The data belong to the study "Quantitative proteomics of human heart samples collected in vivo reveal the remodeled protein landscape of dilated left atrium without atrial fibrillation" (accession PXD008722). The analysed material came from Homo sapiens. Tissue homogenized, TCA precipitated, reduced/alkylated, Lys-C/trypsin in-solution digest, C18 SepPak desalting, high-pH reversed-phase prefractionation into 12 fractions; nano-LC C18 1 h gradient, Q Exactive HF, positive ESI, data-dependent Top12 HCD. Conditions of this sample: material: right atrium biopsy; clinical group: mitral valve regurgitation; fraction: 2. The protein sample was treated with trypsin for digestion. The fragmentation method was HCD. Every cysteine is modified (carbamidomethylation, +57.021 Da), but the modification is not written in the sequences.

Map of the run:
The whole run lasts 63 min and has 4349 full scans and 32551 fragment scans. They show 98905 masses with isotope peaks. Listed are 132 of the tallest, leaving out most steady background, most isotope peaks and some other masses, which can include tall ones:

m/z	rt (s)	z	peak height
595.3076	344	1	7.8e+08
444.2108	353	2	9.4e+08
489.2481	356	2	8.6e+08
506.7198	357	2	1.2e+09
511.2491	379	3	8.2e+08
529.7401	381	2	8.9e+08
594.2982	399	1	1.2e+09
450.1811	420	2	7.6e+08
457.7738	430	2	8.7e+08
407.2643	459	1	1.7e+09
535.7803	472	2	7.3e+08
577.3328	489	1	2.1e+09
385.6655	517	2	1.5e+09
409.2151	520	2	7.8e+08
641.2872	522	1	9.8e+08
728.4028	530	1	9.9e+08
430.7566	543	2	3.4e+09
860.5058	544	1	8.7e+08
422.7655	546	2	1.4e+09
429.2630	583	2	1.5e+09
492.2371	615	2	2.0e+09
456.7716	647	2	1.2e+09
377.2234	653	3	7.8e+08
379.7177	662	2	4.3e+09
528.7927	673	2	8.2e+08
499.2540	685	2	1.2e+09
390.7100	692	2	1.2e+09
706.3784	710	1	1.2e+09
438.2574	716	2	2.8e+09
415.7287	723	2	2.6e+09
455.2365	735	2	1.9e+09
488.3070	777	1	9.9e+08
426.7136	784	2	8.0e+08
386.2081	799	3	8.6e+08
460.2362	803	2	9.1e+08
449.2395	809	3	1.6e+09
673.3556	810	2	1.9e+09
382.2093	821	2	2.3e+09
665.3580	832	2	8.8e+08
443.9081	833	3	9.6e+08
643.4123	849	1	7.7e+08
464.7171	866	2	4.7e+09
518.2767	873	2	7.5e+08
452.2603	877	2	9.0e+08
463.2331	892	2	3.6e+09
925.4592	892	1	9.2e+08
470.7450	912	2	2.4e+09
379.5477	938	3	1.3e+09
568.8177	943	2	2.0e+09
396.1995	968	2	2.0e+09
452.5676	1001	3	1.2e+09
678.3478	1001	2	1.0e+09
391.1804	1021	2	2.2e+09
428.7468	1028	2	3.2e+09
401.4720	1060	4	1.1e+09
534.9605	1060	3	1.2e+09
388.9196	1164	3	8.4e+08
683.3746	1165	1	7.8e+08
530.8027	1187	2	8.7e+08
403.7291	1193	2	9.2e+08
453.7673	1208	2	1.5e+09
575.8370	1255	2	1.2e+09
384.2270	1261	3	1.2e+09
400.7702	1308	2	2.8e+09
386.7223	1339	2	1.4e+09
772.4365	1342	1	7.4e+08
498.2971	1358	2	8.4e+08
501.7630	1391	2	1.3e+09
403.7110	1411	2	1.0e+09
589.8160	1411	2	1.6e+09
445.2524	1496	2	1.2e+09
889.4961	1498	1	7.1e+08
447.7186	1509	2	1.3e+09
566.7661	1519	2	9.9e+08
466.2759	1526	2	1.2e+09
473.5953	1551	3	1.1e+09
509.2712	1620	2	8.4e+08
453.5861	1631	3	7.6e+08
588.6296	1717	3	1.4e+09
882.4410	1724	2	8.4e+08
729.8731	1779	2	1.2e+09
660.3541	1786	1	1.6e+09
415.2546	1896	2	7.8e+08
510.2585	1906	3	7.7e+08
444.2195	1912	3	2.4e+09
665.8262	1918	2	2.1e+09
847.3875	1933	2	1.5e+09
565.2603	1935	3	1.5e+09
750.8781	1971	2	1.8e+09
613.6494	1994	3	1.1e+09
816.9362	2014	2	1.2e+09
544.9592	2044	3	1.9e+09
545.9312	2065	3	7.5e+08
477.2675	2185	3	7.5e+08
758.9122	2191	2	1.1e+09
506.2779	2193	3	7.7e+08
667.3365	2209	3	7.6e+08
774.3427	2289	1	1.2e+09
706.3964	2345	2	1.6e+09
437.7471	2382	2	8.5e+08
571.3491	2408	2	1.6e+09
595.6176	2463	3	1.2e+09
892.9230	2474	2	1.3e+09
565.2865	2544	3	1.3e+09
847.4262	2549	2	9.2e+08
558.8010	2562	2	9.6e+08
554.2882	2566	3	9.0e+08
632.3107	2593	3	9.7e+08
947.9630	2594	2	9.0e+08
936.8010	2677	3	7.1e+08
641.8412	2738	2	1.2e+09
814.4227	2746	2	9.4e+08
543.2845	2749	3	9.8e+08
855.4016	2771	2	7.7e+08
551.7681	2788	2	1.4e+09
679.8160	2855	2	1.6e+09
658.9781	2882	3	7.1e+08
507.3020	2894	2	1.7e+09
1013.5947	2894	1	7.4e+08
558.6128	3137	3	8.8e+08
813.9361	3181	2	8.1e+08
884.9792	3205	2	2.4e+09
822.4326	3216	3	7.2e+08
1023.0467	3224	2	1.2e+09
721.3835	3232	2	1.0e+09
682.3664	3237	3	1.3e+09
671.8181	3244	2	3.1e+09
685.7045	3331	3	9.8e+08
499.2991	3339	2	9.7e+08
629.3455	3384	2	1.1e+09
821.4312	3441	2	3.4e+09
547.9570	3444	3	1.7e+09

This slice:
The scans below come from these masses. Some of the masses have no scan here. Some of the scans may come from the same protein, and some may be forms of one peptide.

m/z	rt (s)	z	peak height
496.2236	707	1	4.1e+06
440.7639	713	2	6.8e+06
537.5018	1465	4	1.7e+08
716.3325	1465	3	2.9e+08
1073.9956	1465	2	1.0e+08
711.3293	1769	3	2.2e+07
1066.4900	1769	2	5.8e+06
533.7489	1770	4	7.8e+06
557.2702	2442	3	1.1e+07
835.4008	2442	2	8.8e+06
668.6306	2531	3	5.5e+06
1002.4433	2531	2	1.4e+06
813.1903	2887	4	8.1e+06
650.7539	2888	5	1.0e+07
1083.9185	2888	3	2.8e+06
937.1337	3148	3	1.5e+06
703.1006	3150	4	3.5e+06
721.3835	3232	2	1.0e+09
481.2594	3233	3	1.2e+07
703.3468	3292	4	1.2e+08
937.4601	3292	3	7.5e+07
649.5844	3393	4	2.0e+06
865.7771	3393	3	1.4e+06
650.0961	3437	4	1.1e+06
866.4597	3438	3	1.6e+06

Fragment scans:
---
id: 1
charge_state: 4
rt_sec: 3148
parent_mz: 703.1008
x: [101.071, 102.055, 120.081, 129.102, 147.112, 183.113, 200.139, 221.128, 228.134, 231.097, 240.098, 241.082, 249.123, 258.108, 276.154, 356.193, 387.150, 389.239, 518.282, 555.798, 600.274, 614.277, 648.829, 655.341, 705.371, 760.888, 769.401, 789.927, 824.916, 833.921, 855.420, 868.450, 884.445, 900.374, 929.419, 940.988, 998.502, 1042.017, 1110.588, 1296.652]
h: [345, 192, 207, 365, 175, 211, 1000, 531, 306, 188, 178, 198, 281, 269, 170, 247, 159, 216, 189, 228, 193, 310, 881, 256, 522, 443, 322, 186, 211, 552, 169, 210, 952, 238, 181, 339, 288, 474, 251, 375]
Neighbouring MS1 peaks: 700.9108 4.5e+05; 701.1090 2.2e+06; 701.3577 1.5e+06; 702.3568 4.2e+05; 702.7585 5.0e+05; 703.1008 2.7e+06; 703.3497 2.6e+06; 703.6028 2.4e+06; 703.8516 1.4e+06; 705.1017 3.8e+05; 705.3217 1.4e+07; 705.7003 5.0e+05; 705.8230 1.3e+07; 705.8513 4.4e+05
Peptide matches:
1. NLQEEISDLTEQLGEGGKNVHELEK (near certain, 99%)
Marked peaks: 147.112 = y1 | 276.154 = y2 | 389.239 = y3 | 518.282 = y4 | 655.341 = y5 | 868.450 = y7 | 1110.588 = y10 | 555.798 = y10++ | 1296.652 = y12 | 648.829 = y12++ | 705.371 = y13++ | 769.401 = y14++ | 833.921 = y15++ | 884.445 = y16++ | 940.988 = y17++ | 998.502 = y18++ | 1042.017 = y19++ | 228.134 = b2 | 356.193 = b3 | 614.277 = b5 | 929.419 = b8 | 129.102 = y1-H2O | 760.888 = y14-NH3++ | 824.916 = y15-H2O++ | 200.139 = a2 | 231.097 = TE internal | 240.098 = QE-H2O internal | 258.108 = QE internal | 387.150 = QEE internal | 101.071 = imm(Q) | 102.055 = imm(E)

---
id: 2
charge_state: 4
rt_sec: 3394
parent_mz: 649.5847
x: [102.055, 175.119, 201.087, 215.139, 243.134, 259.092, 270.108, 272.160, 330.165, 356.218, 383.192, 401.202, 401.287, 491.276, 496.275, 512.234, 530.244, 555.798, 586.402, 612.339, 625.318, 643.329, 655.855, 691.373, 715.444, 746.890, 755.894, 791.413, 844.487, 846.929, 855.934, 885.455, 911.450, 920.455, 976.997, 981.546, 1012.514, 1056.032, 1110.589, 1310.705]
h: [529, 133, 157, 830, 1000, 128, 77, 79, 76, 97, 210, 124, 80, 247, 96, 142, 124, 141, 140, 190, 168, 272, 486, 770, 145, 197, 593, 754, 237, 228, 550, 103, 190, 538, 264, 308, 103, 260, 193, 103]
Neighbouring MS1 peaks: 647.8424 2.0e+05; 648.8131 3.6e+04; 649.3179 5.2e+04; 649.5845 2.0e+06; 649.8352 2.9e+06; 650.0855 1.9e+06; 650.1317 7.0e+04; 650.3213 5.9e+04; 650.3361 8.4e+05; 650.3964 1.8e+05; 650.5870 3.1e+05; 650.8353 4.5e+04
Peptide matches:
1. LELQ(deam)SALEEAEASLEHEEGKILR (near certain, 98%)
Marked peaks: 175.119 = y1 | 401.287 = y3 | 586.402 = y5 | 715.444 = y6 | 844.487 = y7 | 981.546 = y8 | 491.276 = y8++ | 1110.589 = y9 | 555.798 = y9++ | 612.339 = y10++ | 1310.705 = y11 | 655.855 = y11++ | 691.373 = y12++ | 755.894 = y13++ | 791.413 = y14++ | 855.934 = y15++ | 920.455 = y16++ | 976.997 = y17++ | 1012.514 = y18++ | 1056.032 = y19++ | 243.134 = b2 | 356.218 = b3 | 643.329 = b6 | 885.455 = b8 | 746.890 = y13-H2O++ | 846.929 = y15-H2O++ | 911.450 = y16-H2O++ | 625.318 = b6-H2O | 215.139 = a2 | 201.087 = EA internal | 259.092 = EE internal | 272.160 = SAL internal | 330.165 = LQ(deam)S internal | 401.202 = LQ(deam)SA internal | 102.055 = imm(E)

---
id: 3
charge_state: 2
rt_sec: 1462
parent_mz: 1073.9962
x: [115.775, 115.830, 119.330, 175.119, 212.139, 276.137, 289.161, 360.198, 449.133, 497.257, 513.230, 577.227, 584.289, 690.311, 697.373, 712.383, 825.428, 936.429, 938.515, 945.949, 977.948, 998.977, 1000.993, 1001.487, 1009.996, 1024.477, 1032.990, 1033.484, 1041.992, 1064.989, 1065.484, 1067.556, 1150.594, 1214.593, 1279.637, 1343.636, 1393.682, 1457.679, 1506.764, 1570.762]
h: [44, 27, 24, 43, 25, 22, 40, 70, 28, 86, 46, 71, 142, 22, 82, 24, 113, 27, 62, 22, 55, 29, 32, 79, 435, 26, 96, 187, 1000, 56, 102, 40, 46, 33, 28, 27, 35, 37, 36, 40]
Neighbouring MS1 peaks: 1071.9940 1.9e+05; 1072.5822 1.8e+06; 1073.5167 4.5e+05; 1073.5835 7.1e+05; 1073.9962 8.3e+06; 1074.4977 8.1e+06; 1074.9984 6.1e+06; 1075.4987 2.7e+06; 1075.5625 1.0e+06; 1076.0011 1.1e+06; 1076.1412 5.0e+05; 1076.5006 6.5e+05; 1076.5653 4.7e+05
Peptide matches:
1. KM(ox)EGDLNEM(ox)EIQLSHANR (near certain, 99%)
Marked peaks: 175.119 = y1 | 289.161 = y2 | 360.198 = y3 | 497.257 = y4 | 584.289 = y5 | 697.373 = y6 | 825.428 = y7 | 938.515 = y8 | 1067.556 = y9 | 1214.593 = y10 | 1343.636 = y11 | 1457.679 = y12 | 1570.762 = y13 | 936.429 = y16++ | 276.137 = b2 | 577.227 = b5 | 690.311 = b6 | 1150.594 = y10-CH4SO | 1279.637 = y11-CH4SO | 1393.682 = y12-CH4SO | 1506.764 = y13-CH4SO | 212.139 = b2-CH4SO | 513.230 = b5-CH4SO | 1041.992 = p-CH4SO++ | 1064.989 = p-H2O++ | 1065.484 = p-NH3++ | 449.133 = M(ox)EGD internal

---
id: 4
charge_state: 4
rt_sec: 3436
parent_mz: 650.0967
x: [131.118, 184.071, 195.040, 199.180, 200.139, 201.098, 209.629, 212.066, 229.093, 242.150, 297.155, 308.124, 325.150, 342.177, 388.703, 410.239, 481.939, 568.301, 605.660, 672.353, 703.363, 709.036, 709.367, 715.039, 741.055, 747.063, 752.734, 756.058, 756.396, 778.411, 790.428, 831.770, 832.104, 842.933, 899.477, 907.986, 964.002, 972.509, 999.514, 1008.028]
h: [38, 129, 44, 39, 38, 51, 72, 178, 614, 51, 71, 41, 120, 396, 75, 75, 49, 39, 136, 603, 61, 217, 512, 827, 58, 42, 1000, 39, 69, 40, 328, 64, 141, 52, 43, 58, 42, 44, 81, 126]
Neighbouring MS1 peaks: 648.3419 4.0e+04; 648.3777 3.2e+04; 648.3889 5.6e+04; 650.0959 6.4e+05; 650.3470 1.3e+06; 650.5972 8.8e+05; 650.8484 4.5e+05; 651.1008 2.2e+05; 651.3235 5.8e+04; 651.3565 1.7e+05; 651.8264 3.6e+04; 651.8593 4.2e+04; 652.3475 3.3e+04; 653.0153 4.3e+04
Peptide matches:
1. NNLLQAELEELRAVVEQTERSR (very likely, 90%)
Marked peaks: 209.629 = y3++ | 388.703 = y6++ | 481.939 = y12+++ | 907.986 = y15++ | 605.660 = y15+++ | 972.509 = y16++ | 1008.028 = y17++ | 672.353 = y17+++ | 715.039 = y18+++ | 752.734 = y19+++ | 790.428 = y20+++ | 229.093 = b2 | 342.177 = b3 | 778.411 = y13-NH3++ | 842.933 = y14-NH3++ | 899.477 = y15-NH3++ | 964.002 = y16-NH3++ | 999.514 = y17-NH3++ | 212.066 = b2-NH3 | 325.150 = b3-NH3 | 201.098 = a2 | 242.150 = LQ internal

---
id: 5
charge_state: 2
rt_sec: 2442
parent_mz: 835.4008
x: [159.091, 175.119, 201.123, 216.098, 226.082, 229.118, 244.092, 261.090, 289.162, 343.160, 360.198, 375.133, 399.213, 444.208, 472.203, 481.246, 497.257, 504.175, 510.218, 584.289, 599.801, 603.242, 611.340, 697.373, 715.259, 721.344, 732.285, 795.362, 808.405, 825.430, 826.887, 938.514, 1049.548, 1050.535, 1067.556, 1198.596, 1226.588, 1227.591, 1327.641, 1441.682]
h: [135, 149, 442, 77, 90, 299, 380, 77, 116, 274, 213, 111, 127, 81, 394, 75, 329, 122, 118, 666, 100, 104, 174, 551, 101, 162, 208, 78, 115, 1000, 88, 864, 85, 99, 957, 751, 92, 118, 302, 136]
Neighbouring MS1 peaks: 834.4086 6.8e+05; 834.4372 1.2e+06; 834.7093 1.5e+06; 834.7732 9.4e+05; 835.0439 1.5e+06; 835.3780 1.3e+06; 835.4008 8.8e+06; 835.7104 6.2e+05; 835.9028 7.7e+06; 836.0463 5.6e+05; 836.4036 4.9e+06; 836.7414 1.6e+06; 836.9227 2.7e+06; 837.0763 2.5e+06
Relative to scan 3, this peptide measures about 477.19 Da lighter. The peaks in common include scan 3's y2, y3, y4, y5, y6, y7, y8 and y9.
Peptide matches:
1. DLNEMEIQLSHANR (near certain, 99%)
Marked peaks: 175.119 = y1 | 289.162 = y2 | 360.198 = y3 | 497.257 = y4 | 584.289 = y5 | 697.373 = y6 | 825.430 = y7 | 938.514 = y8 | 1067.556 = y9 | 1198.596 = y10 | 599.801 = y10++ | 1327.641 = y11 | 1441.682 = y12 | 721.344 = y12++ | 229.118 = b2 | 343.160 = b3 | 472.203 = b4 | 603.242 = b5 | 732.285 = b6 | 808.405 = y7-NH3 | 1049.548 = y9-H2O | 1050.535 = y9-NH3 | 715.259 = b6-NH3 | 201.123 = a2 | 444.208 = a4 | 826.887 = p-NH3++ | 216.098 = NE-CO internal | 226.082 = NE-H2O internal | 244.092 = NE internal | 261.090 = EM internal | 375.133 = NEM internal | 504.175 = NEME internal

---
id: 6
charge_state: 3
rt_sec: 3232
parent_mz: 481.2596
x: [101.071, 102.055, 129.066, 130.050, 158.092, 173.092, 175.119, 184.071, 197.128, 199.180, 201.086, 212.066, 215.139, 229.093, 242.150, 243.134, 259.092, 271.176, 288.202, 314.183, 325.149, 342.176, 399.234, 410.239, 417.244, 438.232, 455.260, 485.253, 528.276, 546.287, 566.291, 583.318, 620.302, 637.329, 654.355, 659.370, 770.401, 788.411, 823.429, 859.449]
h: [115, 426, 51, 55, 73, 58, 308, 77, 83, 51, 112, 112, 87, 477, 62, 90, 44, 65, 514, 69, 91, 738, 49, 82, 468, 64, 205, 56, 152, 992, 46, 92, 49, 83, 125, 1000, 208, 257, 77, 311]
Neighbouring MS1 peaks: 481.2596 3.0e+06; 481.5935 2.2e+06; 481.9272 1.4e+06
Peptide matches:
1. NNLLQAELEELR (near certain, 99%)
Marked peaks: 175.119 = y1 | 288.202 = y2 | 417.244 = y3 | 546.287 = y4 | 659.370 = y5 | 788.411 = y6 | 859.449 = y7 | 229.093 = b2 | 342.176 = b3 | 455.260 = b4 | 583.318 = b5 | 654.355 = b6 | 158.092 = y1-NH3 | 271.176 = y2-NH3 | 399.234 = y3-H2O | 528.276 = y4-H2O | 770.401 = y6-H2O | 485.253 = y8-H2O++ | 212.066 = b2-NH3 | 325.149 = b3-NH3 | 438.232 = b4-NH3 | 566.291 = b5-NH3 | 637.329 = b6-NH3 | 314.183 = a3 | 173.092 = AE-CO internal | 201.086 = AE internal | 215.139 = EL-CO internal | 242.150 = LQ internal | 243.134 = EL internal | 259.092 = EE internal | 101.071 = imm(Q) | 102.055 = imm(E)

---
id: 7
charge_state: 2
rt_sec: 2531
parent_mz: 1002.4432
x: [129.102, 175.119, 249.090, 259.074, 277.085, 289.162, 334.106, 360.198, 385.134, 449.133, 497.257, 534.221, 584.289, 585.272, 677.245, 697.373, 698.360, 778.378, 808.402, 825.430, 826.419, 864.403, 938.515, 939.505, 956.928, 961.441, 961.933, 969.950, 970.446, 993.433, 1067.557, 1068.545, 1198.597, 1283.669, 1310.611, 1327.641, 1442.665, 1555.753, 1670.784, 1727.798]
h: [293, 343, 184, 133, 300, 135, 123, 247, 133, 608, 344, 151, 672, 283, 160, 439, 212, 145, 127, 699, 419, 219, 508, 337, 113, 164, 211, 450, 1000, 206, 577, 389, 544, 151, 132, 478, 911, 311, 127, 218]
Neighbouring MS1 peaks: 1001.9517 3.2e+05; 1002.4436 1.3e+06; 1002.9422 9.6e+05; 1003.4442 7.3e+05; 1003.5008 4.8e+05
Against scan 3, this peptide measures about 143.11 Da lighter. The peaks in common include scan 3's y2, y3, y4, y5, y6, y7, y8 and y9.
Peptide matches:
1. M(ox)EGDLN(deam)EMEIQLSHANR (near certain, 99%)
Marked peaks: 175.119 = y1 | 289.162 = y2 | 360.198 = y3 | 497.257 = y4 | 584.289 = y5 | 697.373 = y6 | 825.430 = y7 | 938.515 = y8 | 1067.557 = y9 | 1198.597 = y10 | 1327.641 = y11 | 1442.665 = y12 | 1555.753 = y13 | 778.378 = y13++ | 1670.784 = y14 | 1727.798 = y15 | 864.403 = y15++ | 277.085 = b2 | 334.106 = b3 | 449.133 = b4 | 677.245 = b6 | 808.402 = y7-NH3 | 1310.611 = y11-NH3 | 259.074 = b2-H2O | 385.134 = b4-CH4SO | 249.090 = a2 | 970.446 = p-CH4SO++ | 993.433 = p-H2O++

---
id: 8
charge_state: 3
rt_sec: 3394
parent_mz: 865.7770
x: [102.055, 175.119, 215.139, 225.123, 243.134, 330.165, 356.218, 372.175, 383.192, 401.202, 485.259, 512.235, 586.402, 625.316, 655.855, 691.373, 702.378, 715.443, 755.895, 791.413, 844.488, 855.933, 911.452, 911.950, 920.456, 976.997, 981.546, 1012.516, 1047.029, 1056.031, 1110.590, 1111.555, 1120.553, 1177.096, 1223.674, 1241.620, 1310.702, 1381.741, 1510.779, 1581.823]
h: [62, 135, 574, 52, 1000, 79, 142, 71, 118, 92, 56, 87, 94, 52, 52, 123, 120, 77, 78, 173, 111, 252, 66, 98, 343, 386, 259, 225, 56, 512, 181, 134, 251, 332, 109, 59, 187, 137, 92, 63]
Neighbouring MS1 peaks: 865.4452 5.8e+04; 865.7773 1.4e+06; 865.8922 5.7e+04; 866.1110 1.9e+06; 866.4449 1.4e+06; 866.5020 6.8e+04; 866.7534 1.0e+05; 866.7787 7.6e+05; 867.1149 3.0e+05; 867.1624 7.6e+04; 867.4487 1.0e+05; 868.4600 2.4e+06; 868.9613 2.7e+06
The same neutral mass as scan 2, in a different charge state and at about the same time. Recurring here: that scan's y12++, y13++, y14++, y15++, y16++, y17++, y18++ and y19++.
Peptide matches:
1. LELQ(deam)SALEEAEASLEHEEGKILR (near certain, 99%)
Marked peaks: 175.119 = y1 | 586.402 = y5 | 715.443 = y6 | 844.488 = y7 | 981.546 = y8 | 1110.590 = y9 | 1223.674 = y10 | 1310.702 = y11 | 655.855 = y11++ | 1381.741 = y12 | 691.373 = y12++ | 1510.779 = y13 | 755.895 = y13++ | 1581.823 = y14 | 791.413 = y14++ | 855.933 = y15++ | 920.456 = y16++ | 976.997 = y17++ | 1012.516 = y18++ | 1056.031 = y19++ | 1120.553 = y20++ | 1177.096 = y21++ | 1241.620 = y22++ | 243.134 = b2 | 356.218 = b3 | 485.259 = b4 | 911.452 = y16-H2O++ | 911.950 = y16-NH3++ | 1047.029 = y19-H2O++ | 1111.555 = y20-H2O++ | 225.123 = b2-H2O | 625.316 = b6-H2O | 215.139 = a2 | 330.165 = LQ(deam)S internal | 372.175 = ELQ(deam) internal | 401.202 = LQ(deam)SA internal | 102.055 = imm(E)

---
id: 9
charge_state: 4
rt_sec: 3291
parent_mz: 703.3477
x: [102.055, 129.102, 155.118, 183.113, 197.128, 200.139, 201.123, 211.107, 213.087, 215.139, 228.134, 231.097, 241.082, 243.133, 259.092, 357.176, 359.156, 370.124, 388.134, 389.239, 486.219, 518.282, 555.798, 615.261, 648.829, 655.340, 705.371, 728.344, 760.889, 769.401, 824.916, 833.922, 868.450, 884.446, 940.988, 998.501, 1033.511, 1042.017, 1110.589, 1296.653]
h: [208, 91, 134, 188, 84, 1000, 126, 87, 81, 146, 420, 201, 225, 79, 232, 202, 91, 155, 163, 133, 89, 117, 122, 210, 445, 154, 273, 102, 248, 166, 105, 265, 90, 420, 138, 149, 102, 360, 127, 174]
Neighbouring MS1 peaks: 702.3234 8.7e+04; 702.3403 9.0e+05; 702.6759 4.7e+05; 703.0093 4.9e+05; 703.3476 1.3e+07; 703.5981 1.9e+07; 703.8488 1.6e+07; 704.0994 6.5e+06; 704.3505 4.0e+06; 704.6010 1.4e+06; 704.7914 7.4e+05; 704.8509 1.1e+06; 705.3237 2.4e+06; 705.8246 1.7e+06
Relative to scan 1, the neutral mass is about 0.99 Da heavier. The peaks in common include scan 1's y12++, y13++, y14++, y15++, y16++, y17++, y18++ and y19++. Shifted by that mass: scan 1's b3 to 357.176, b5 to 615.261.
Peptide matches:
1. NLQ(deam)EEISDLTEQLGEGGKNVHELEK (near certain, 98%)
Marked peaks: 389.239 = y3 | 518.282 = y4 | 655.340 = y5 | 868.450 = y7 | 1110.589 = y10 | 555.798 = y10++ | 1296.653 = y12 | 648.829 = y12++ | 705.371 = y13++ | 769.401 = y14++ | 833.922 = y15++ | 884.446 = y16++ | 940.988 = y17++ | 998.501 = y18++ | 1042.017 = y19++ | 228.134 = b2 | 357.176 = b3 | 486.219 = b4 | 615.261 = b5 | 728.344 = b6 | 129.102 = y1-H2O | 760.889 = y14-NH3++ | 824.916 = y15-H2O++ | 1033.511 = y19-NH3++ | 211.107 = b2-NH3 | 200.139 = a2 | 183.113 = IS-H2O internal | 197.128 = LT-H2O internal | 201.123 = IS internal | 213.087 = TE-H2O internal | 215.139 = LT internal | 231.097 = TE internal | 241.082 = Q(deam)E-H2O internal | 243.133 = LQ(deam) internal | 259.092 = Q(deam)E internal | 359.156 = TEQ internal | 370.124 = Q(deam)EE-H2O internal | 388.134 = Q(deam)EE internal | 102.055 = imm(E)

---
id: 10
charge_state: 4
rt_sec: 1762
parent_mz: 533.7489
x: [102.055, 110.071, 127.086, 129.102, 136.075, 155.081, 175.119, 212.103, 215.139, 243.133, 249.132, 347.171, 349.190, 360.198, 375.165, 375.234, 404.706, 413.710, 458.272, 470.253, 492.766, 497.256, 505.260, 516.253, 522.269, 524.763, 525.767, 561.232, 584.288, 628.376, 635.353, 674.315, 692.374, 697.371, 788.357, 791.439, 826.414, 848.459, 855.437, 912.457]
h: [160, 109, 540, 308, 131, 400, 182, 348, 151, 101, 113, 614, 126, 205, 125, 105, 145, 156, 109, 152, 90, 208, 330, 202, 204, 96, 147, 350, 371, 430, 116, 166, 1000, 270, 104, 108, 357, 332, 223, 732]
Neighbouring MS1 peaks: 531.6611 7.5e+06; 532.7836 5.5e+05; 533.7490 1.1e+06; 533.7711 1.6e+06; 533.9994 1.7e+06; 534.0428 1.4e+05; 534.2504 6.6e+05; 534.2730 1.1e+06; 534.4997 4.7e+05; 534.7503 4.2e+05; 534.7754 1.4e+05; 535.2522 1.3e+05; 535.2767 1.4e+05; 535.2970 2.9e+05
Against scan 3, this peptide measures about 15.01 Da lighter. Recurring here: that scan's y1, y3, y4, y5 and y6.
Peptide matches:
1. KMEGDLNEM(ox)EIQ(deam)LSHANR (near certain, 99%)
Marked peaks: 175.119 = y1 | 360.198 = y3 | 497.256 = y4 | 249.132 = y4++ | 584.288 = y5 | 697.371 = y6 | 349.190 = y6++ | 826.414 = y7 | 413.710 = y7++ | 470.253 = y8++ | 561.232 = b5 | 674.315 = b6 | 788.357 = b7 | 404.706 = y7-H2O++ | 525.767 = y9-H2O++ | 102.055 = imm(E) | 110.071 = imm(H)

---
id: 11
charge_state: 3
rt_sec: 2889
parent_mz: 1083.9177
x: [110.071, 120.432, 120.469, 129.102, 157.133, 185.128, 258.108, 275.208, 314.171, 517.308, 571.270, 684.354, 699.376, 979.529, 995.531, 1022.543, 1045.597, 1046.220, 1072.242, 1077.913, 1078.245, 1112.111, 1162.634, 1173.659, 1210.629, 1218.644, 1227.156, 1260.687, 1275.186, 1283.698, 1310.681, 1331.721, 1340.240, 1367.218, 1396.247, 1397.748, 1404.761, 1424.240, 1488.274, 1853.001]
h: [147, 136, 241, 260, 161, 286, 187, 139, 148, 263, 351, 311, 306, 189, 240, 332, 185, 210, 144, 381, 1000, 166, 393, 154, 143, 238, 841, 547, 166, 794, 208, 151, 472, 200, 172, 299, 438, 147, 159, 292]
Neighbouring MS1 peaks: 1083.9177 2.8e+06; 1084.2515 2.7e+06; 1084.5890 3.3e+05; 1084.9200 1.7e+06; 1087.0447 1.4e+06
Peptide matches:
1. LAEQELIETSERVQLLHSQNTSLINQKK (near certain, 99%)
Marked peaks: 275.208 = y2 | 517.308 = y4 | 1045.597 = y9 | 1173.659 = y10 | 1260.687 = y11 | 1397.748 = y12 | 699.376 = y12++ | 1112.111 = y19++ | 1162.634 = y20++ | 1227.156 = y21++ | 1283.698 = y22++ | 1340.240 = y23++ | 1404.761 = y24++ | 979.529 = y25+++ | 1022.543 = y26+++ | 1046.220 = y27+++ | 185.128 = b2 | 314.171 = b3 | 571.270 = b5 | 684.354 = b6 | 1853.001 = b16 | 995.531 = b17++ | 1210.629 = b21++ | 1310.681 = b23++ | 1367.218 = b24++ | 1424.240 = b25++ | 1488.274 = b26++ | 129.102 = y1-H2O | 1218.644 = y21-NH3++ | 1275.186 = y22-NH3++ | 1331.721 = y23-NH3++ | 1396.247 = y24-NH3++ | 157.133 = a2 | 1077.913 = p-H2O+++ | 1078.245 = p-NH3+++ | 258.108 = EQ internal | 110.071 = imm(H)

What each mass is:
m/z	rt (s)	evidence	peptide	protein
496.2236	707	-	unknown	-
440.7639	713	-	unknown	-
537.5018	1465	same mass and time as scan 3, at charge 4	KM(ox)EGDLNEM(ox)EIQLSHANR	MYH6 (or a close relative)
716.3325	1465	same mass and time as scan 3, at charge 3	KM(ox)EGDLNEM(ox)EIQLSHANR	MYH6 (or a close relative)
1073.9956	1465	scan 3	KM(ox)EGDLNEM(ox)EIQLSHANR	MYH6 (or a close relative)
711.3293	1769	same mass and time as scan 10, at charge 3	KMEGDLNEM(ox)EIQ(deam)LSHANR	MYH6 (or a close relative)
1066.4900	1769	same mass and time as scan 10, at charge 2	KMEGDLNEM(ox)EIQ(deam)LSHANR	MYH6 (or a close relative)
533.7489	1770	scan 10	KMEGDLNEM(ox)EIQ(deam)LSHANR	MYH6 (or a close relative)
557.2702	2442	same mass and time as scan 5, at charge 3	DLNEMEIQLSHANR	MYH6 (or a close relative)
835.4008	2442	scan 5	DLNEMEIQLSHANR	MYH6 (or a close relative)
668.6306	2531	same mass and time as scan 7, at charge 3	M(ox)EGDLN(deam)EMEIQLSHANR	MYH6 (or a close relative)
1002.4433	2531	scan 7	M(ox)EGDLN(deam)EMEIQLSHANR	MYH6 (or a close relative)
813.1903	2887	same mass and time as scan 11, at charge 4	LAEQELIETSERVQLLHSQNTSLINQKK	MYH6 (or a close relative)
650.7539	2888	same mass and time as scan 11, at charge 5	LAEQELIETSERVQLLHSQNTSLINQKK	MYH6 (or a close relative)
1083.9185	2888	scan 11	LAEQELIETSERVQLLHSQNTSLINQKK	MYH6 (or a close relative)
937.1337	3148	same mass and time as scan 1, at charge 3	NLQEEISDLTEQLGEGGKNVHELEK	MYH6
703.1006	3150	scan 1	NLQEEISDLTEQLGEGGKNVHELEK	MYH6
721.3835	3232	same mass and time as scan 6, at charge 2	NNLLQAELEELR	MYH6 (or a close relative)
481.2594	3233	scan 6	NNLLQAELEELR	MYH6 (or a close relative)
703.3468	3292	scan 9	NLQ(deam)EEISDLTEQLGEGGKNVHELEK	MYH6
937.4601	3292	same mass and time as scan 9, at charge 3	NLQ(deam)EEISDLTEQLGEGGKNVHELEK	MYH6
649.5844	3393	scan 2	LELQ(deam)SALEEAEASLEHEEGKILR	MYH6
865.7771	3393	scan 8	LELQ(deam)SALEEAEASLEHEEGKILR	MYH6
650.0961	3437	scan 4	NNLLQAELEELRAVVEQTERSR	MYH6 (or a close relative)
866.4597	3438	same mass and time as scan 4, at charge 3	NNLLQAELEELRAVVEQTERSR	MYH6 (or a close relative)

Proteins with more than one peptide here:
- Scans 1, 2, 3, 4, 5, 6, 7, 8, 9, 10 and 11: 8 peptides of Myosin-6 (MYH6, P13533). These scans cover residues 1506-1530, 1540-1562, 1619-1636, 1680-1701 and 1703-1730 of its 1939 residues. 6 of the peptides could also come from a close relative.